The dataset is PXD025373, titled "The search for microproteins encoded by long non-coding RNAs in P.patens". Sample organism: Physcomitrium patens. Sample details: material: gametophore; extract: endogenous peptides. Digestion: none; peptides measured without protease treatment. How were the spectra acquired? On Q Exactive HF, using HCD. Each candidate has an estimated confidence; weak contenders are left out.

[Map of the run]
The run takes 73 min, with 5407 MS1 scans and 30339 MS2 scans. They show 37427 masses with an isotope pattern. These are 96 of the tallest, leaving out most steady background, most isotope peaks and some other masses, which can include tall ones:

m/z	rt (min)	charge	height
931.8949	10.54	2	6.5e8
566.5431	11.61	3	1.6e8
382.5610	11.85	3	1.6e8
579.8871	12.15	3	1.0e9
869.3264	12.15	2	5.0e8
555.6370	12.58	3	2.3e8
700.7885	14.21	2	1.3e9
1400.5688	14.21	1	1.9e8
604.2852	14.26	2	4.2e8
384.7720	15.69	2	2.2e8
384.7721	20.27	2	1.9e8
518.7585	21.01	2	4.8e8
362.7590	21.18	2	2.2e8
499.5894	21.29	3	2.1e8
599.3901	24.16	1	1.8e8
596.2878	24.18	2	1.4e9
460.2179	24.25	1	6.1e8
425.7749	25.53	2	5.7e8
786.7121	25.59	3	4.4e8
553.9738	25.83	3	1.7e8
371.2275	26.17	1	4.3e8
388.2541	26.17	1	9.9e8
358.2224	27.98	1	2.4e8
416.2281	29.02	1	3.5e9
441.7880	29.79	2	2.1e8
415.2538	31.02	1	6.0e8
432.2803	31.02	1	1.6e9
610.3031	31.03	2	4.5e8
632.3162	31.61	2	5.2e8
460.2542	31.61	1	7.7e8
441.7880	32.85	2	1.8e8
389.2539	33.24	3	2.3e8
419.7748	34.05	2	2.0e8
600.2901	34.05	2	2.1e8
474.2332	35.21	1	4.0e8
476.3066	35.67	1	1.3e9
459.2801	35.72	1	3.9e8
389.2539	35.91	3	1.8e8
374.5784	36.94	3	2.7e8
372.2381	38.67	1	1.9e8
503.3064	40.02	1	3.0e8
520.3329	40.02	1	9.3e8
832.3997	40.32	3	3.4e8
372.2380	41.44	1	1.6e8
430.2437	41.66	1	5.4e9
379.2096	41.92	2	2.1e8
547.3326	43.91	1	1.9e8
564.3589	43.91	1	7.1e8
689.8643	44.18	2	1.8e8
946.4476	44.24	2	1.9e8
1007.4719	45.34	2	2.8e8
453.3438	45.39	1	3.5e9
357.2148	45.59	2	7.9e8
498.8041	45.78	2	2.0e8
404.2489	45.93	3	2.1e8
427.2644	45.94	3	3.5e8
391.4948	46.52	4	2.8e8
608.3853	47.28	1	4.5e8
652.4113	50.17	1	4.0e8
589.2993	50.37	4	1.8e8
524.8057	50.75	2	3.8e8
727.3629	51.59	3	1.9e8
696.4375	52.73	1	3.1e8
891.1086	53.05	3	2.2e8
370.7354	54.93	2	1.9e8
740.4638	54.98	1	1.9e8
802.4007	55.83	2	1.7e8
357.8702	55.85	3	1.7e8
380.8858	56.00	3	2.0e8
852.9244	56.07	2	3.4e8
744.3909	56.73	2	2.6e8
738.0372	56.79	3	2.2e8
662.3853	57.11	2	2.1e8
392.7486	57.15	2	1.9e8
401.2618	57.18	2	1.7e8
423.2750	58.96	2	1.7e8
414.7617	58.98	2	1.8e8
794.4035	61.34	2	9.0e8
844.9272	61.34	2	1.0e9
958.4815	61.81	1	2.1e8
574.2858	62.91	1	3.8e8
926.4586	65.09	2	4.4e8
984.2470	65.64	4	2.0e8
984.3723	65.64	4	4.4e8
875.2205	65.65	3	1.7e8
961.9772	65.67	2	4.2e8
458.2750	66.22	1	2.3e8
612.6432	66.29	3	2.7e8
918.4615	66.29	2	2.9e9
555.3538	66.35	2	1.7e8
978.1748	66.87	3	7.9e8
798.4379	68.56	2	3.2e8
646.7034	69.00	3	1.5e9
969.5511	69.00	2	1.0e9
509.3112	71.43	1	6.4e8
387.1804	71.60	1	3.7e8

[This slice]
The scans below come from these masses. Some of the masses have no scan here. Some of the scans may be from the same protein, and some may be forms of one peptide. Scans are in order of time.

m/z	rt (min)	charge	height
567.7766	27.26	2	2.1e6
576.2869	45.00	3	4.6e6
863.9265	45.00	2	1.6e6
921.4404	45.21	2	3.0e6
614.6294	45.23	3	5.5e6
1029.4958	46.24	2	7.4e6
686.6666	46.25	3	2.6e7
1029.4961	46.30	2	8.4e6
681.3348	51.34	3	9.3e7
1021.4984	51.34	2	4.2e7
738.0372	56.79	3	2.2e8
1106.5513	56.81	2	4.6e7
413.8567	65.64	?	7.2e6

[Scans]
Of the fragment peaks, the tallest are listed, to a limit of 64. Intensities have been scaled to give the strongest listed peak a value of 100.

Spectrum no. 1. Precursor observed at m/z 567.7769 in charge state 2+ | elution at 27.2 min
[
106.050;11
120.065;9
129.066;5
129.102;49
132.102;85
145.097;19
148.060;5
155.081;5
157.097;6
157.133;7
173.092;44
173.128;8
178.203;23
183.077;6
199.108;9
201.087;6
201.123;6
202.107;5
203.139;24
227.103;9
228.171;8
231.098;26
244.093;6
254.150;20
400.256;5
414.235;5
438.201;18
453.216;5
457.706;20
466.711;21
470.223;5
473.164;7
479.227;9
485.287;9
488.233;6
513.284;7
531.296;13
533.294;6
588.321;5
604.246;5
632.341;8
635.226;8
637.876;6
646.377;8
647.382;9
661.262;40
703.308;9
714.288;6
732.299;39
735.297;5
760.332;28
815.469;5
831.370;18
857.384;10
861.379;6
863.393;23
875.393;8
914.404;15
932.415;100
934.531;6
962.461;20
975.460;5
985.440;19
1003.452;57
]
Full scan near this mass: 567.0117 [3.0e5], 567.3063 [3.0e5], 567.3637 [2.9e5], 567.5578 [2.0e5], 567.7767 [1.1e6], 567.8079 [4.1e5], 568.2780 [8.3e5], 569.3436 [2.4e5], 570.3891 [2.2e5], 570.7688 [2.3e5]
Proposed sequence: ATVKMGGDDGAL (98%)
Source protein: Plastocyanin, chloroplastic (PETE, Q9SXW9)
Annotated peaks: 129.066 (internal GA), 132.102 (y1), 145.097 (a2), 155.081 (b2-H2O), 173.092 (b2), 173.128 (internal TV-CO), 201.123 (internal TV), 203.139 (y2), 228.171 (internal VK), 244.093 (internal DGA), 254.150 (b3-H2O), 400.256 (b4), 438.201 (b9^2), 457.706 (b10-H2O^2), 466.711 (b10^2), 513.284 (b5-H2O), 531.296 (b5), 588.321 (b6), 735.297 (y8), 857.384 (b9-H2O), 863.393 (y9), 875.393 (b9), 914.404 (b10-H2O), 932.415 (b10), 962.461 (y10), 975.460 (a11), 985.440 (b11-H2O), 1003.452 (b11)

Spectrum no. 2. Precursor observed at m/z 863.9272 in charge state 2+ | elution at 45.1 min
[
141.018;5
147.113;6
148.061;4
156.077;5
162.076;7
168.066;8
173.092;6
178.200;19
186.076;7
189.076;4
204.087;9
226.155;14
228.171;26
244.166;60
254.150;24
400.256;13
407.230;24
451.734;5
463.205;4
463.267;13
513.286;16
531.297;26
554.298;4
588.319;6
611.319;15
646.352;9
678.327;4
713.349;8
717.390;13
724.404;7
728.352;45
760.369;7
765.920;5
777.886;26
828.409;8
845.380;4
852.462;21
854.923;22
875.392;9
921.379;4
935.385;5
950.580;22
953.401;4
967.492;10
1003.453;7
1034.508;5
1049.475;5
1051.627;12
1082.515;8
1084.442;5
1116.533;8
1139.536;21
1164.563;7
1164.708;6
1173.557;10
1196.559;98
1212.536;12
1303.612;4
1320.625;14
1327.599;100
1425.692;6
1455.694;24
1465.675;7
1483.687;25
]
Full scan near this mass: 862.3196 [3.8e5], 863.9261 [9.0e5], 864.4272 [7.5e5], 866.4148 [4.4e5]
Compared with scan 1, this peptide measures about 592.30 Da heavier. Recurring here: that scan's b2, b4, b5, b6, b9 and b11. Shifted by that mass: that scan's y1 to 724.404 (y6 here), y8 to 1327.599 (y13 here), y9 to 1455.694 (y14 here).
Proposed sequence: ATVKMGGDDGALGFYPK (99%)
Source protein: Plastocyanin, chloroplastic (PETE, Q9SXW9)
Annotated peaks: 147.113 (y1), 173.092 (b2), 226.155 (y2-H2O), 228.171 (internal VK), 244.166 (y2), 254.150 (b3-H2O), 400.256 (b4), 407.230 (y3), 513.286 (b5-H2O), 531.297 (b5), 554.298 (y4), 588.319 (b6), 611.319 (y5), 724.404 (y6), 728.352 (y14^2), 760.369 (b8), 777.886 (y15^2), 828.409 (y16^2), 852.462 (y8), 854.923 (prec-H2O^2), 875.392 (b9), 967.492 (y9), 1003.453 (b11), 1082.515 (y10), 1116.533 (b12), 1139.536 (y11), 1173.557 (b13), 1196.559 (y12), 1320.625 (b14), 1327.599 (y13), 1455.694 (y14), 1465.675 (b15-H2O), 1483.687 (b15)

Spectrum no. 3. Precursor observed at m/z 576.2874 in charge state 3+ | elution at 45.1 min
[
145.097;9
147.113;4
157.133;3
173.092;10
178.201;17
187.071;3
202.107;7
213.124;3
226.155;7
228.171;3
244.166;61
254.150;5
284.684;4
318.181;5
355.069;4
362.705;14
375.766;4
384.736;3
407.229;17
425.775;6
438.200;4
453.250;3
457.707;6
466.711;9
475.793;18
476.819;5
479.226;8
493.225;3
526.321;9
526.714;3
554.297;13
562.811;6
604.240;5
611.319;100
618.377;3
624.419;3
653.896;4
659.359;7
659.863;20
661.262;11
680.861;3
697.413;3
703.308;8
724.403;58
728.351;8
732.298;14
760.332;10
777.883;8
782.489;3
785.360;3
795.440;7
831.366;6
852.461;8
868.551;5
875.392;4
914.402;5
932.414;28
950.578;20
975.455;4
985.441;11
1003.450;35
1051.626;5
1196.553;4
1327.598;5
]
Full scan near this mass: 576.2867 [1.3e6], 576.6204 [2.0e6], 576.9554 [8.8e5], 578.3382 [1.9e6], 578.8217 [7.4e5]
Same neutral mass as scan 2, at another charge and at about the same time. The peaks in common include that scan's y4, y5, y6, y8, y12, y13, y14^2 and y15^2.
Proposed sequence: ATVKMGGDDGALGFYPK (99%)
Source protein: Plastocyanin, chloroplastic (PETE, Q9SXW9)
Annotated peaks: 145.097 (a2), 147.113 (y1), 173.092 (b2), 226.155 (y2-H2O), 228.171 (internal VK), 244.166 (y2), 254.150 (b3-H2O), 318.181 (internal LGF), 362.705 (y6^2), 407.229 (y3), 438.200 (b9^2), 457.707 (b10-H2O^2), 466.711 (b10^2), 493.225 (b11-H2O^2), 554.297 (y4), 611.319 (y5), 724.403 (y6), 728.351 (y14^2), 777.883 (y15^2), 795.440 (y7), 852.461 (y8), 875.392 (b9), 914.402 (b10-H2O), 932.414 (b10), 975.455 (a11), 985.441 (b11-H2O), 1003.450 (b11), 1196.553 (y12), 1327.598 (y13)

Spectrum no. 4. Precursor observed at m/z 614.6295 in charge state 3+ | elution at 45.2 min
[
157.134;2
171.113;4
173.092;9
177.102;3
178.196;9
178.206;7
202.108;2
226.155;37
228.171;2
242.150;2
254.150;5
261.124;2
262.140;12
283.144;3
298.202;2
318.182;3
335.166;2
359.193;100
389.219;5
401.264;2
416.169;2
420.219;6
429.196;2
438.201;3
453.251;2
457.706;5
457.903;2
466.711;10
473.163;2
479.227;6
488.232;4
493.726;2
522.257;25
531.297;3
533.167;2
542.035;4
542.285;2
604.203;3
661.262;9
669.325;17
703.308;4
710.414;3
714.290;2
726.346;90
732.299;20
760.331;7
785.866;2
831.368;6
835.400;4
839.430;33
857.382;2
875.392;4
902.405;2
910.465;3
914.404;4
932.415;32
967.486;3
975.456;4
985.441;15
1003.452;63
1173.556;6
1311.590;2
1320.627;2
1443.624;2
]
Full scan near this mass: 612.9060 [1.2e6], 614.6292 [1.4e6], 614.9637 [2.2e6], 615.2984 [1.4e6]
Relative to scan 3, the neutral mass is about 115.03 Da heavier. The peaks in common include that scan's b2, b9, b9^2, b10, b10^2 and b11. Shifted by that mass: that scan's y1 to 262.140 (y2 here), y2 to 359.193 (y3 here), y3 to 522.257 (y4 here), y4 to 669.325 (y5 here), y5 to 726.346 (y6 here).
Proposed sequence: ATVKMGGDDGALGFYPKD (99%)
Source protein: Plastocyanin, chloroplastic (PETE, Q9SXW9)
Annotated peaks: 171.113 (internal LG), 173.092 (b2), 226.155 (internal PK), 228.171 (internal VK), 242.150 (internal GAL), 254.150 (b3-H2O), 261.124 (internal YP), 262.140 (y2), 318.182 (internal LGF), 335.166 (y5^2), 359.193 (y3), 389.219 (internal YPK), 420.219 (y7^2), 429.196 (b9-H2O^2), 438.201 (b9^2), 457.706 (b10-H2O^2), 466.711 (b10^2), 522.257 (y4), 531.297 (b5), 669.325 (y5), 726.346 (y6), 785.866 (y15^2), 835.400 (y16^2), 839.430 (y7), 857.382 (b9-H2O), 875.392 (b9), 910.465 (y8), 914.404 (b10-H2O), 932.415 (b10), 967.486 (y9), 975.456 (a11), 985.441 (b11-H2O), 1003.452 (b11), 1173.556 (b13), 1311.590 (y13), 1320.627 (b14)

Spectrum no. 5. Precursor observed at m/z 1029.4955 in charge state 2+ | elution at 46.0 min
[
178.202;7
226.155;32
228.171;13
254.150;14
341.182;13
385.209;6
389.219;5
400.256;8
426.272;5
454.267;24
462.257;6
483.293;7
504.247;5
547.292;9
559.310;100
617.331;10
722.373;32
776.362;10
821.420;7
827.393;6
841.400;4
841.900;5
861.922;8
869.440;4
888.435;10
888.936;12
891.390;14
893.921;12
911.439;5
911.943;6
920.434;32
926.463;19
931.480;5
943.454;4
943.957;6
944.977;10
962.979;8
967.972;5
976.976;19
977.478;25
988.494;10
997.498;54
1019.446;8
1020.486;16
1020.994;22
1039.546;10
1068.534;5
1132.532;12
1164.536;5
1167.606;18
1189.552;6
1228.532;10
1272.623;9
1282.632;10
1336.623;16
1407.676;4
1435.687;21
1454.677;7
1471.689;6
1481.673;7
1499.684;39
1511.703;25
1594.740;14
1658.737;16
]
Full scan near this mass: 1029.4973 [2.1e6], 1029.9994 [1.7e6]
Against scan 3, this peptide measures about 331.14 Da heavier. Moved by the same mass, divided by the ion's charge: scan 3's y13 to 1658.737 (y16 here), y14^2 to 893.921 (y17^2 here), y15^2 to 943.454 (y18^2 here).
Proposed sequence: ATVKM(ox)GGDDGALGFYPKDIS (99%)
Source protein: Plastocyanin, chloroplastic (PETE, Q9SXW9)
Annotated peaks: 226.155 (internal PK), 228.171 (internal VK), 254.150 (b3-H2O), 341.182 (internal PKD), 389.219 (internal YPK), 400.256 (b4), 454.267 (internal PKDI), 462.257 (y4), 483.293 (b5-CH4SO), 504.247 (internal YPKD), 547.292 (b5), 559.310 (y5), 722.373 (y6), 776.362 (b8), 827.393 (b9-CH4SO), 861.922 (y17-CH4SO^2), 869.440 (y7), 891.390 (b9), 893.921 (y17^2), 920.434 (b18^2), 926.463 (y8), 943.454 (y18^2), 943.957 (y18^2 M+1), 967.972 (b19-H2O^2), 976.976 (b19^2), 977.478 (b19^2 M+1), 997.498 (prec-CH4SO^2), 1019.446 (b11), 1020.486 (prec-H2O^2), 1020.994 (prec-H2O^2 M+1), 1039.546 (y9), 1068.534 (b12-CH4SO), 1132.532 (b12), 1167.606 (y11), 1189.552 (b13), 1272.623 (b14-CH4SO), 1282.632 (y12), 1336.623 (b14), 1435.687 (b15-CH4SO), 1454.677 (y14), 1471.689 (a15), 1481.673 (b15-H2O), 1499.684 (b15), 1511.703 (y15), 1594.740 (y16-CH4SO), 1658.737 (y16)

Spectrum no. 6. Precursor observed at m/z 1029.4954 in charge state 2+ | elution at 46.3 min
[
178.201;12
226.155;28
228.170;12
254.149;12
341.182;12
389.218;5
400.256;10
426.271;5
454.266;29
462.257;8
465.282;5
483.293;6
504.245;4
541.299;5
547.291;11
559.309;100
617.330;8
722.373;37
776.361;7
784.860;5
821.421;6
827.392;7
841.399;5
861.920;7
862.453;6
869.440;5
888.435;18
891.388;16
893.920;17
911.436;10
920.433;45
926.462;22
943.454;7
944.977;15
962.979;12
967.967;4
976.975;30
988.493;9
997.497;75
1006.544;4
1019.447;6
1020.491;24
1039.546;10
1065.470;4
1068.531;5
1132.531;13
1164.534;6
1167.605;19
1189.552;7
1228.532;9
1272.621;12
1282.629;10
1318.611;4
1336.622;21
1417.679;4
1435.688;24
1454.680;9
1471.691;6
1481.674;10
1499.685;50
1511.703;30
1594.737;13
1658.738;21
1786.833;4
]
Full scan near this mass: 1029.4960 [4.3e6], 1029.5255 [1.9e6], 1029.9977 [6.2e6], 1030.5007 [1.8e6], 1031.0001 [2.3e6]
Same precursor as scan 5 and at about the same time. The peaks in common include that scan's y9, y11, y12, y14, y15, y16, y17^2 and y18^2.
Proposed sequence: ATVKM(ox)GGDDGALGFYPKDIS (99%)
Source protein: Plastocyanin, chloroplastic (PETE, Q9SXW9)
Annotated peaks: 226.155 (internal PK), 228.170 (internal VK), 254.149 (b3-H2O), 341.182 (internal PKD), 389.218 (internal YPK), 400.256 (b4), 454.266 (internal PKDI), 462.257 (y4), 483.293 (b5-CH4SO), 504.245 (internal YPKD), 541.299 (y5-H2O), 547.291 (b5), 559.309 (y5), 722.373 (y6), 776.361 (b8), 827.392 (b9-CH4SO), 861.920 (y17-CH4SO^2), 869.440 (y7), 891.388 (b9), 893.920 (y17^2), 911.436 (b18-H2O^2), 920.433 (b18^2), 926.462 (y8), 943.454 (y18^2), 967.967 (b19-H2O^2), 976.975 (b19^2), 997.497 (prec-CH4SO^2), 1019.447 (b11), 1020.491 (prec-H2O^2), 1039.546 (y9), 1068.531 (b12-CH4SO), 1132.531 (b12), 1167.605 (y11), 1189.552 (b13), 1272.621 (b14-CH4SO), 1282.629 (y12), 1318.611 (b14-H2O), 1336.622 (b14), 1435.688 (b15-CH4SO), 1454.680 (y14), 1471.691 (a15), 1481.674 (b15-H2O), 1499.685 (b15), 1511.703 (y15), 1594.737 (y16-CH4SO), 1658.738 (y16), 1786.833 (y17)

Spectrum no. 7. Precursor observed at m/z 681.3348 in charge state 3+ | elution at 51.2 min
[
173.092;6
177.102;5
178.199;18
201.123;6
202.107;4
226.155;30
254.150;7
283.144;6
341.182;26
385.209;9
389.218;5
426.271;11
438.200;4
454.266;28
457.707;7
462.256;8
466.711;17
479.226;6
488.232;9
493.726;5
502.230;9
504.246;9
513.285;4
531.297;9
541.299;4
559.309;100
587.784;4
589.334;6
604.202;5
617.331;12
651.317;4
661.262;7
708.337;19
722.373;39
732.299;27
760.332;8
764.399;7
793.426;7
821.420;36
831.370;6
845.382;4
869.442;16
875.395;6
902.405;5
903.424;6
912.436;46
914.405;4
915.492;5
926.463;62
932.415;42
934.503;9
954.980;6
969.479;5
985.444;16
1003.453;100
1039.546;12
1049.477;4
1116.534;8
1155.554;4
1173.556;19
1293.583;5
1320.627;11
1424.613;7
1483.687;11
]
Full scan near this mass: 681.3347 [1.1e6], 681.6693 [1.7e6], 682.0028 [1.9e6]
Relative to scan 6, this peptide measures about 15.99 Da lighter. Recurring here: scan 6's y4, y5, y6, y7, y8 and y9. Shifted by that mass: that scan's b5 to 531.297, b9 to 875.395, b11 to 1003.453, b12 to 1116.534, b13 to 1173.556.
Proposed sequence: ATVKMGGDDGALGFYPKDIS (99%)
Source protein: Plastocyanin, chloroplastic (PETE, Q9SXW9)
Annotated peaks: 173.092 (b2), 201.123 (y2-H2O), 226.155 (internal PK), 254.150 (b3-H2O), 341.182 (internal PKD), 389.218 (internal YPK), 438.200 (b9^2), 454.266 (internal PKDI), 457.707 (b10-H2O^2), 462.256 (y4), 466.711 (b10^2), 502.230 (b11^2), 504.246 (internal YPKD), 513.285 (b5-H2O), 531.297 (b5), 541.299 (y5-H2O), 559.309 (y5), 722.373 (y6), 869.442 (y7), 875.395 (b9), 903.424 (b18-H2O^2), 912.436 (b18^2), 914.405 (b10-H2O), 926.463 (y8), 932.415 (b10), 985.444 (b11-H2O), 1003.453 (b11), 1039.546 (y9), 1116.534 (b12), 1155.554 (b13-H2O), 1173.556 (b13), 1320.627 (b14), 1483.687 (b15)

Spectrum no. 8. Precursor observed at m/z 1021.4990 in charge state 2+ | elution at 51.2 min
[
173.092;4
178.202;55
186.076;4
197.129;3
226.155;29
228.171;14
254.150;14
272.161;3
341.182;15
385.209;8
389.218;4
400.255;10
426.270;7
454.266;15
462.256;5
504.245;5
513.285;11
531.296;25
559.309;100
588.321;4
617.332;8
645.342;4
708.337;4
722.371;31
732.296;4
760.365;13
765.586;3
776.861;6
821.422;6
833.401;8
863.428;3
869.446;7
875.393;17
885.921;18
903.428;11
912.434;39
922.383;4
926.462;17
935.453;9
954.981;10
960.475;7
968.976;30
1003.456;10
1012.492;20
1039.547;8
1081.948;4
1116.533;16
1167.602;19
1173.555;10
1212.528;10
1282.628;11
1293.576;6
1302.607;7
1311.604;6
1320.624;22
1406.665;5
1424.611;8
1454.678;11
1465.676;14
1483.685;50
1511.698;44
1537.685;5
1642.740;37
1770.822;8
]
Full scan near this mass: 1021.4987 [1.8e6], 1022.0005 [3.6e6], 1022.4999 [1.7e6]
Same neutral mass as scan 7, at another charge and at about the same time. The peaks in common include scan 7's b15, b18^2, y4, y5, y6, y7, y8 and y9.
Proposed sequence: ATVKMGGDDGALGFYPKDIS (99%)
Source protein: Plastocyanin, chloroplastic (PETE, Q9SXW9)
Annotated peaks: 173.092 (b2), 226.155 (internal PK), 228.171 (internal VK), 254.150 (b3-H2O), 272.161 (b3), 341.182 (internal PKD), 389.218 (internal YPK), 400.255 (b4), 454.266 (internal PKDI), 462.256 (y4), 504.245 (internal YPKD), 513.285 (b5-H2O), 531.296 (b5), 559.309 (y5), 588.321 (b6), 645.342 (b7), 722.371 (y6), 760.365 (b8), 869.446 (y7), 875.393 (b9), 885.921 (y17^2), 903.428 (b18-H2O^2), 912.434 (b18^2), 926.462 (y8), 935.453 (y18^2), 968.976 (b19^2), 1003.456 (b11), 1012.492 (prec-H2O^2), 1039.547 (y9), 1116.533 (b12), 1167.602 (y11), 1173.555 (b13), 1282.628 (y12), 1302.607 (b14-H2O), 1320.624 (b14), 1454.678 (y14), 1465.676 (b15-H2O), 1483.685 (b15), 1511.698 (y15), 1642.740 (y16), 1770.822 (y17)

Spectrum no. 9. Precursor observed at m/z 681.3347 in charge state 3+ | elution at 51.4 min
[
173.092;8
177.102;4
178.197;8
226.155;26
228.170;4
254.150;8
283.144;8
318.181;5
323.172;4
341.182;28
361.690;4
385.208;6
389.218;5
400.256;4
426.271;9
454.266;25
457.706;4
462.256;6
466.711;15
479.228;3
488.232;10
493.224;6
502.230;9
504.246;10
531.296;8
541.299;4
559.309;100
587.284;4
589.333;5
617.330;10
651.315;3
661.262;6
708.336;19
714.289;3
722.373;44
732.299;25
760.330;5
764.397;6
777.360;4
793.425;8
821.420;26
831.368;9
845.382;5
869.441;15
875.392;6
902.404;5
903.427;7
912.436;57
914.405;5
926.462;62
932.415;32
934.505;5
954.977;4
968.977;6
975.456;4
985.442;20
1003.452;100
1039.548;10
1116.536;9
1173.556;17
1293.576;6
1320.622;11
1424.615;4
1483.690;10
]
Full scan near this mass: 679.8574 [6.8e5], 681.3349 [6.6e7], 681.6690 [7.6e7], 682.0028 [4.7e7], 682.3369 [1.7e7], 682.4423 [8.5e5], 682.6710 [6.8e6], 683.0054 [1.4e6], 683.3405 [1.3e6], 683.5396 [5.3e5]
The same precursor as scan 7 and at about the same time. Shared peaks include scan 7's b15, b18^2, y4, y5, y6, y7, y8 and y9.
Proposed sequence: ATVKMGGDDGALGFYPKDIS (99%)
Source protein: Plastocyanin, chloroplastic (PETE, Q9SXW9)
Annotated peaks: 173.092 (b2), 226.155 (internal PK), 228.170 (internal VK), 254.150 (b3-H2O), 318.181 (internal LGF), 323.172 (b7^2), 341.182 (internal PKD), 361.690 (y6^2), 389.218 (internal YPK), 400.256 (b4), 454.266 (internal PKDI), 457.706 (b10-H2O^2), 462.256 (y4), 466.711 (b10^2), 493.224 (b11-H2O^2), 502.230 (b11^2), 504.246 (internal YPKD), 531.296 (b5), 541.299 (y5-H2O), 559.309 (y5), 587.284 (b13^2), 722.373 (y6), 869.441 (y7), 875.392 (b9), 903.427 (b18-H2O^2), 912.436 (b18^2), 914.405 (b10-H2O), 926.462 (y8), 932.415 (b10), 968.977 (b19^2), 975.456 (a11), 985.442 (b11-H2O), 1003.452 (b11), 1039.548 (y9), 1116.536 (b12), 1173.556 (b13), 1320.622 (b14), 1483.690 (b15)

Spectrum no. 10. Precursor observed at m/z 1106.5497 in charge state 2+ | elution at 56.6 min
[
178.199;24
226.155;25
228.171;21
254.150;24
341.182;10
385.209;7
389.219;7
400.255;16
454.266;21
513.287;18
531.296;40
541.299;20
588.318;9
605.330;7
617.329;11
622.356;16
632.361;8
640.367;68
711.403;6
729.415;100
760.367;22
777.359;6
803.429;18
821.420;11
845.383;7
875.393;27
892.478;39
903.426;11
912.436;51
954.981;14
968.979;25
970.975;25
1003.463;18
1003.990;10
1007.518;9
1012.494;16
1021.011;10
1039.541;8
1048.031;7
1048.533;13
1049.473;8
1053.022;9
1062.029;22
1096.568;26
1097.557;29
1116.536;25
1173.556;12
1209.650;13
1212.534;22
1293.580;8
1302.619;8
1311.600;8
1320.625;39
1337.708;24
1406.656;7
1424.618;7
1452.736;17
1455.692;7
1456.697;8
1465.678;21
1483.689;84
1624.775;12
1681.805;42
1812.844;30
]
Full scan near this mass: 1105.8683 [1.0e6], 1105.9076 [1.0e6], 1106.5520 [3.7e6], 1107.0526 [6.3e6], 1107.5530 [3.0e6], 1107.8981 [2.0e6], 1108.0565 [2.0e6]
Against scan 8, the neutral mass is about 170.10 Da heavier. Recurring here: that scan's b8, b9, b12, b13, b14, b15, b18^2 and b19^2. Moved by the same mass: scan 8's y4 to 632.361 (y6 here), y5 to 729.415 (y7 here), y6 to 892.478 (y8 here), y7 to 1039.541 (y9 here), y8 to 1096.568 (y10 here).
Proposed sequence: ATVKMGGDDGALGFYPKDISVA (99%)
Source protein: Plastocyanin, chloroplastic (PETE, Q9SXW9)
Annotated peaks: 226.155 (internal PK), 228.171 (internal VK), 254.150 (b3-H2O), 341.182 (internal PKD), 389.219 (internal YPK), 400.255 (b4), 454.266 (internal PKDI), 513.287 (b5-H2O), 531.296 (b5), 541.299 (internal PKDIS), 588.318 (b6), 605.330 (y11^2), 632.361 (y6), 640.367 (internal PKDISV), 711.403 (y7-H2O), 729.415 (y7), 760.367 (b8), 875.393 (b9), 892.478 (y8), 903.426 (b18-H2O^2), 912.436 (b18^2), 968.979 (b19^2), 970.975 (y19^2), 1003.990 (b20-NH3^2), 1012.494 (b20^2), 1039.541 (y9), 1053.022 (b21-H2O^2), 1062.029 (b21^2), 1096.568 (y10), 1116.536 (b12), 1173.556 (b13), 1209.650 (y11), 1302.619 (b14-H2O), 1320.625 (b14), 1337.708 (y13), 1452.736 (y14), 1455.692 (a15), 1456.697 (a15 M+1), 1465.678 (b15-H2O), 1483.689 (b15), 1624.775 (y16), 1681.805 (y17), 1812.844 (y18)

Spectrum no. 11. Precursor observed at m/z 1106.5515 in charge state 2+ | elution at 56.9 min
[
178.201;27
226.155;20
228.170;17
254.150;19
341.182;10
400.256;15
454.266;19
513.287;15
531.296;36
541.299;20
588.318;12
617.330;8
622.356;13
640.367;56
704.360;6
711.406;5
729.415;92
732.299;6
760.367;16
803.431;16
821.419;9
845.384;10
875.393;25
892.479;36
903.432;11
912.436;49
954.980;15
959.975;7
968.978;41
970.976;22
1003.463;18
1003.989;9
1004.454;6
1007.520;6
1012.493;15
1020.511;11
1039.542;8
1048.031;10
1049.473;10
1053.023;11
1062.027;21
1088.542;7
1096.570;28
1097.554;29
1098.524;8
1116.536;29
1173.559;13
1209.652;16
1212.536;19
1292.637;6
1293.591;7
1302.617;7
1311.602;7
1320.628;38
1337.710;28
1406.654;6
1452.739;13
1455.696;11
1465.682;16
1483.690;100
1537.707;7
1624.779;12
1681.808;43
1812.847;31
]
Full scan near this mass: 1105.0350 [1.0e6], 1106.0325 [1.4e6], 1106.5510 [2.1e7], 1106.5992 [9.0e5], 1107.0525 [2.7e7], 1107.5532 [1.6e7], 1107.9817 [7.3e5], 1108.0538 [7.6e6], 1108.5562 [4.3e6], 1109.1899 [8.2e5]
The same precursor as scan 10 and at about the same time. Recurring here: that scan's y10, y11, y13, y14, y16, y17, y18 and y19^2.
Proposed sequence: ATVKMGGDDGALGFYPKDISVA (99%)
Source protein: Plastocyanin, chloroplastic (PETE, Q9SXW9)
Annotated peaks: 226.155 (internal PK), 228.170 (internal VK), 254.150 (b3-H2O), 341.182 (internal PKD), 400.256 (b4), 454.266 (internal PKDI), 513.287 (b5-H2O), 531.296 (b5), 541.299 (internal PKDIS), 588.318 (b6), 640.367 (internal PKDISV), 711.406 (y7-H2O), 729.415 (y7), 760.367 (b8), 875.393 (b9), 892.479 (y8), 903.432 (b18-H2O^2), 912.436 (b18^2), 959.975 (b19-H2O^2), 968.978 (b19^2), 970.976 (y19^2), 1003.989 (b20-NH3^2), 1012.493 (b20^2), 1020.511 (y20^2), 1039.542 (y9), 1053.023 (b21-H2O^2), 1062.027 (b21^2), 1088.542 (a12), 1096.570 (y10), 1097.554 (prec-H2O^2), 1098.524 (b12-H2O), 1116.536 (b12), 1173.559 (b13), 1209.652 (y11), 1292.637 (a14), 1302.617 (b14-H2O), 1320.628 (b14), 1337.710 (y13), 1452.739 (y14), 1455.696 (a15), 1465.682 (b15-H2O), 1483.690 (b15), 1624.779 (y16), 1681.808 (y17), 1812.847 (y18)

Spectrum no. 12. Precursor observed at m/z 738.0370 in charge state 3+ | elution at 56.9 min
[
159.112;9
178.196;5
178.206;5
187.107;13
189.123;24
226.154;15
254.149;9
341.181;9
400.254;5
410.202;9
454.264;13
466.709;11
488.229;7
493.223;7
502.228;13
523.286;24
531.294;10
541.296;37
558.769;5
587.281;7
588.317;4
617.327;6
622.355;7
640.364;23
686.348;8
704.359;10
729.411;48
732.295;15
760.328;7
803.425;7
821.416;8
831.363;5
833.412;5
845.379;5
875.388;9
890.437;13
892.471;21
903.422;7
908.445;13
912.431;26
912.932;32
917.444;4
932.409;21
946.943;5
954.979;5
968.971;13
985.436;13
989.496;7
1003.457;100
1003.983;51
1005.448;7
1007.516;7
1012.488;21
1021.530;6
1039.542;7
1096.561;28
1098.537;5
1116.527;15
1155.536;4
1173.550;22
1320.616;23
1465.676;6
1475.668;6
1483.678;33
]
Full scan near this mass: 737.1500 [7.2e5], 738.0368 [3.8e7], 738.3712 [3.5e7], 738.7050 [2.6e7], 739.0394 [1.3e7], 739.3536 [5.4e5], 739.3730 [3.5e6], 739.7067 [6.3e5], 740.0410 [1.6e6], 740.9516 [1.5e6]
The same neutral mass as scan 11, in a different charge state and at about the same time. The peaks in common include that scan's b15, b18^2, b19^2, b20^2, y7, y8, y9 and y10.
Proposed sequence: ATVKMGGDDGALGFYPKDISVA (99%)
Source protein: Plastocyanin, chloroplastic (PETE, Q9SXW9)
Annotated peaks: 159.112 (internal SV-CO), 187.107 (internal SV), 189.123 (y2), 226.154 (internal PK), 254.149 (b3-H2O), 341.181 (internal PKD), 400.254 (b4), 454.264 (internal PKDI), 466.709 (b10^2), 493.223 (b11-H2O^2), 502.228 (b11^2), 531.294 (b5), 541.296 (internal PKDIS), 558.769 (b12^2), 587.281 (b13^2), 588.317 (b6), 640.364 (internal PKDISV), 729.411 (y7), 875.388 (b9), 892.471 (y8), 903.422 (b18-H2O^2), 912.431 (b18^2), 912.932 (b18^2 M+1), 932.409 (b10), 968.971 (b19^2), 985.436 (b11-H2O), 1003.983 (b20-NH3^2), 1012.488 (b20^2), 1021.530 (y9-H2O), 1039.542 (y9), 1096.561 (y10), 1116.527 (b12), 1155.536 (b13-H2O), 1173.550 (b13), 1320.616 (b14), 1465.676 (b15-H2O), 1483.678 (b15)

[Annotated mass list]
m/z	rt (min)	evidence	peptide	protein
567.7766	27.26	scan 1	ATVKMGGDDGAL	PETE
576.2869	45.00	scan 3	ATVKMGGDDGALGFYPK	PETE
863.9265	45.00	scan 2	ATVKMGGDDGALGFYPK	PETE
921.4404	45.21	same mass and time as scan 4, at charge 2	ATVKMGGDDGALGFYPKD	PETE
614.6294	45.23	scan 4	ATVKMGGDDGALGFYPKD	PETE
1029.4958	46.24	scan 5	ATVKM(ox)GGDDGALGFYPKDIS	PETE
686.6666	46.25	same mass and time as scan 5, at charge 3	ATVKM(ox)GGDDGALGFYPKDIS	PETE
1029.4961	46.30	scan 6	ATVKM(ox)GGDDGALGFYPKDIS	PETE
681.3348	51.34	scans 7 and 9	ATVKMGGDDGALGFYPKDIS	PETE
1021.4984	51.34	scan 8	ATVKMGGDDGALGFYPKDIS	PETE
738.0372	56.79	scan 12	ATVKMGGDDGALGFYPKDISVA	PETE
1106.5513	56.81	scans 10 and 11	ATVKMGGDDGALGFYPKDISVA	PETE
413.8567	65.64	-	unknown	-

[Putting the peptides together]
- Scans 1, 2, 3, 4, 5, 6, 7, 8, 9, 10, 11 and 12: 5 peptides of Plastocyanin, chloroplastic (PETE, Q9SXW9). These scans cover residues 72-93 of its 168 residues.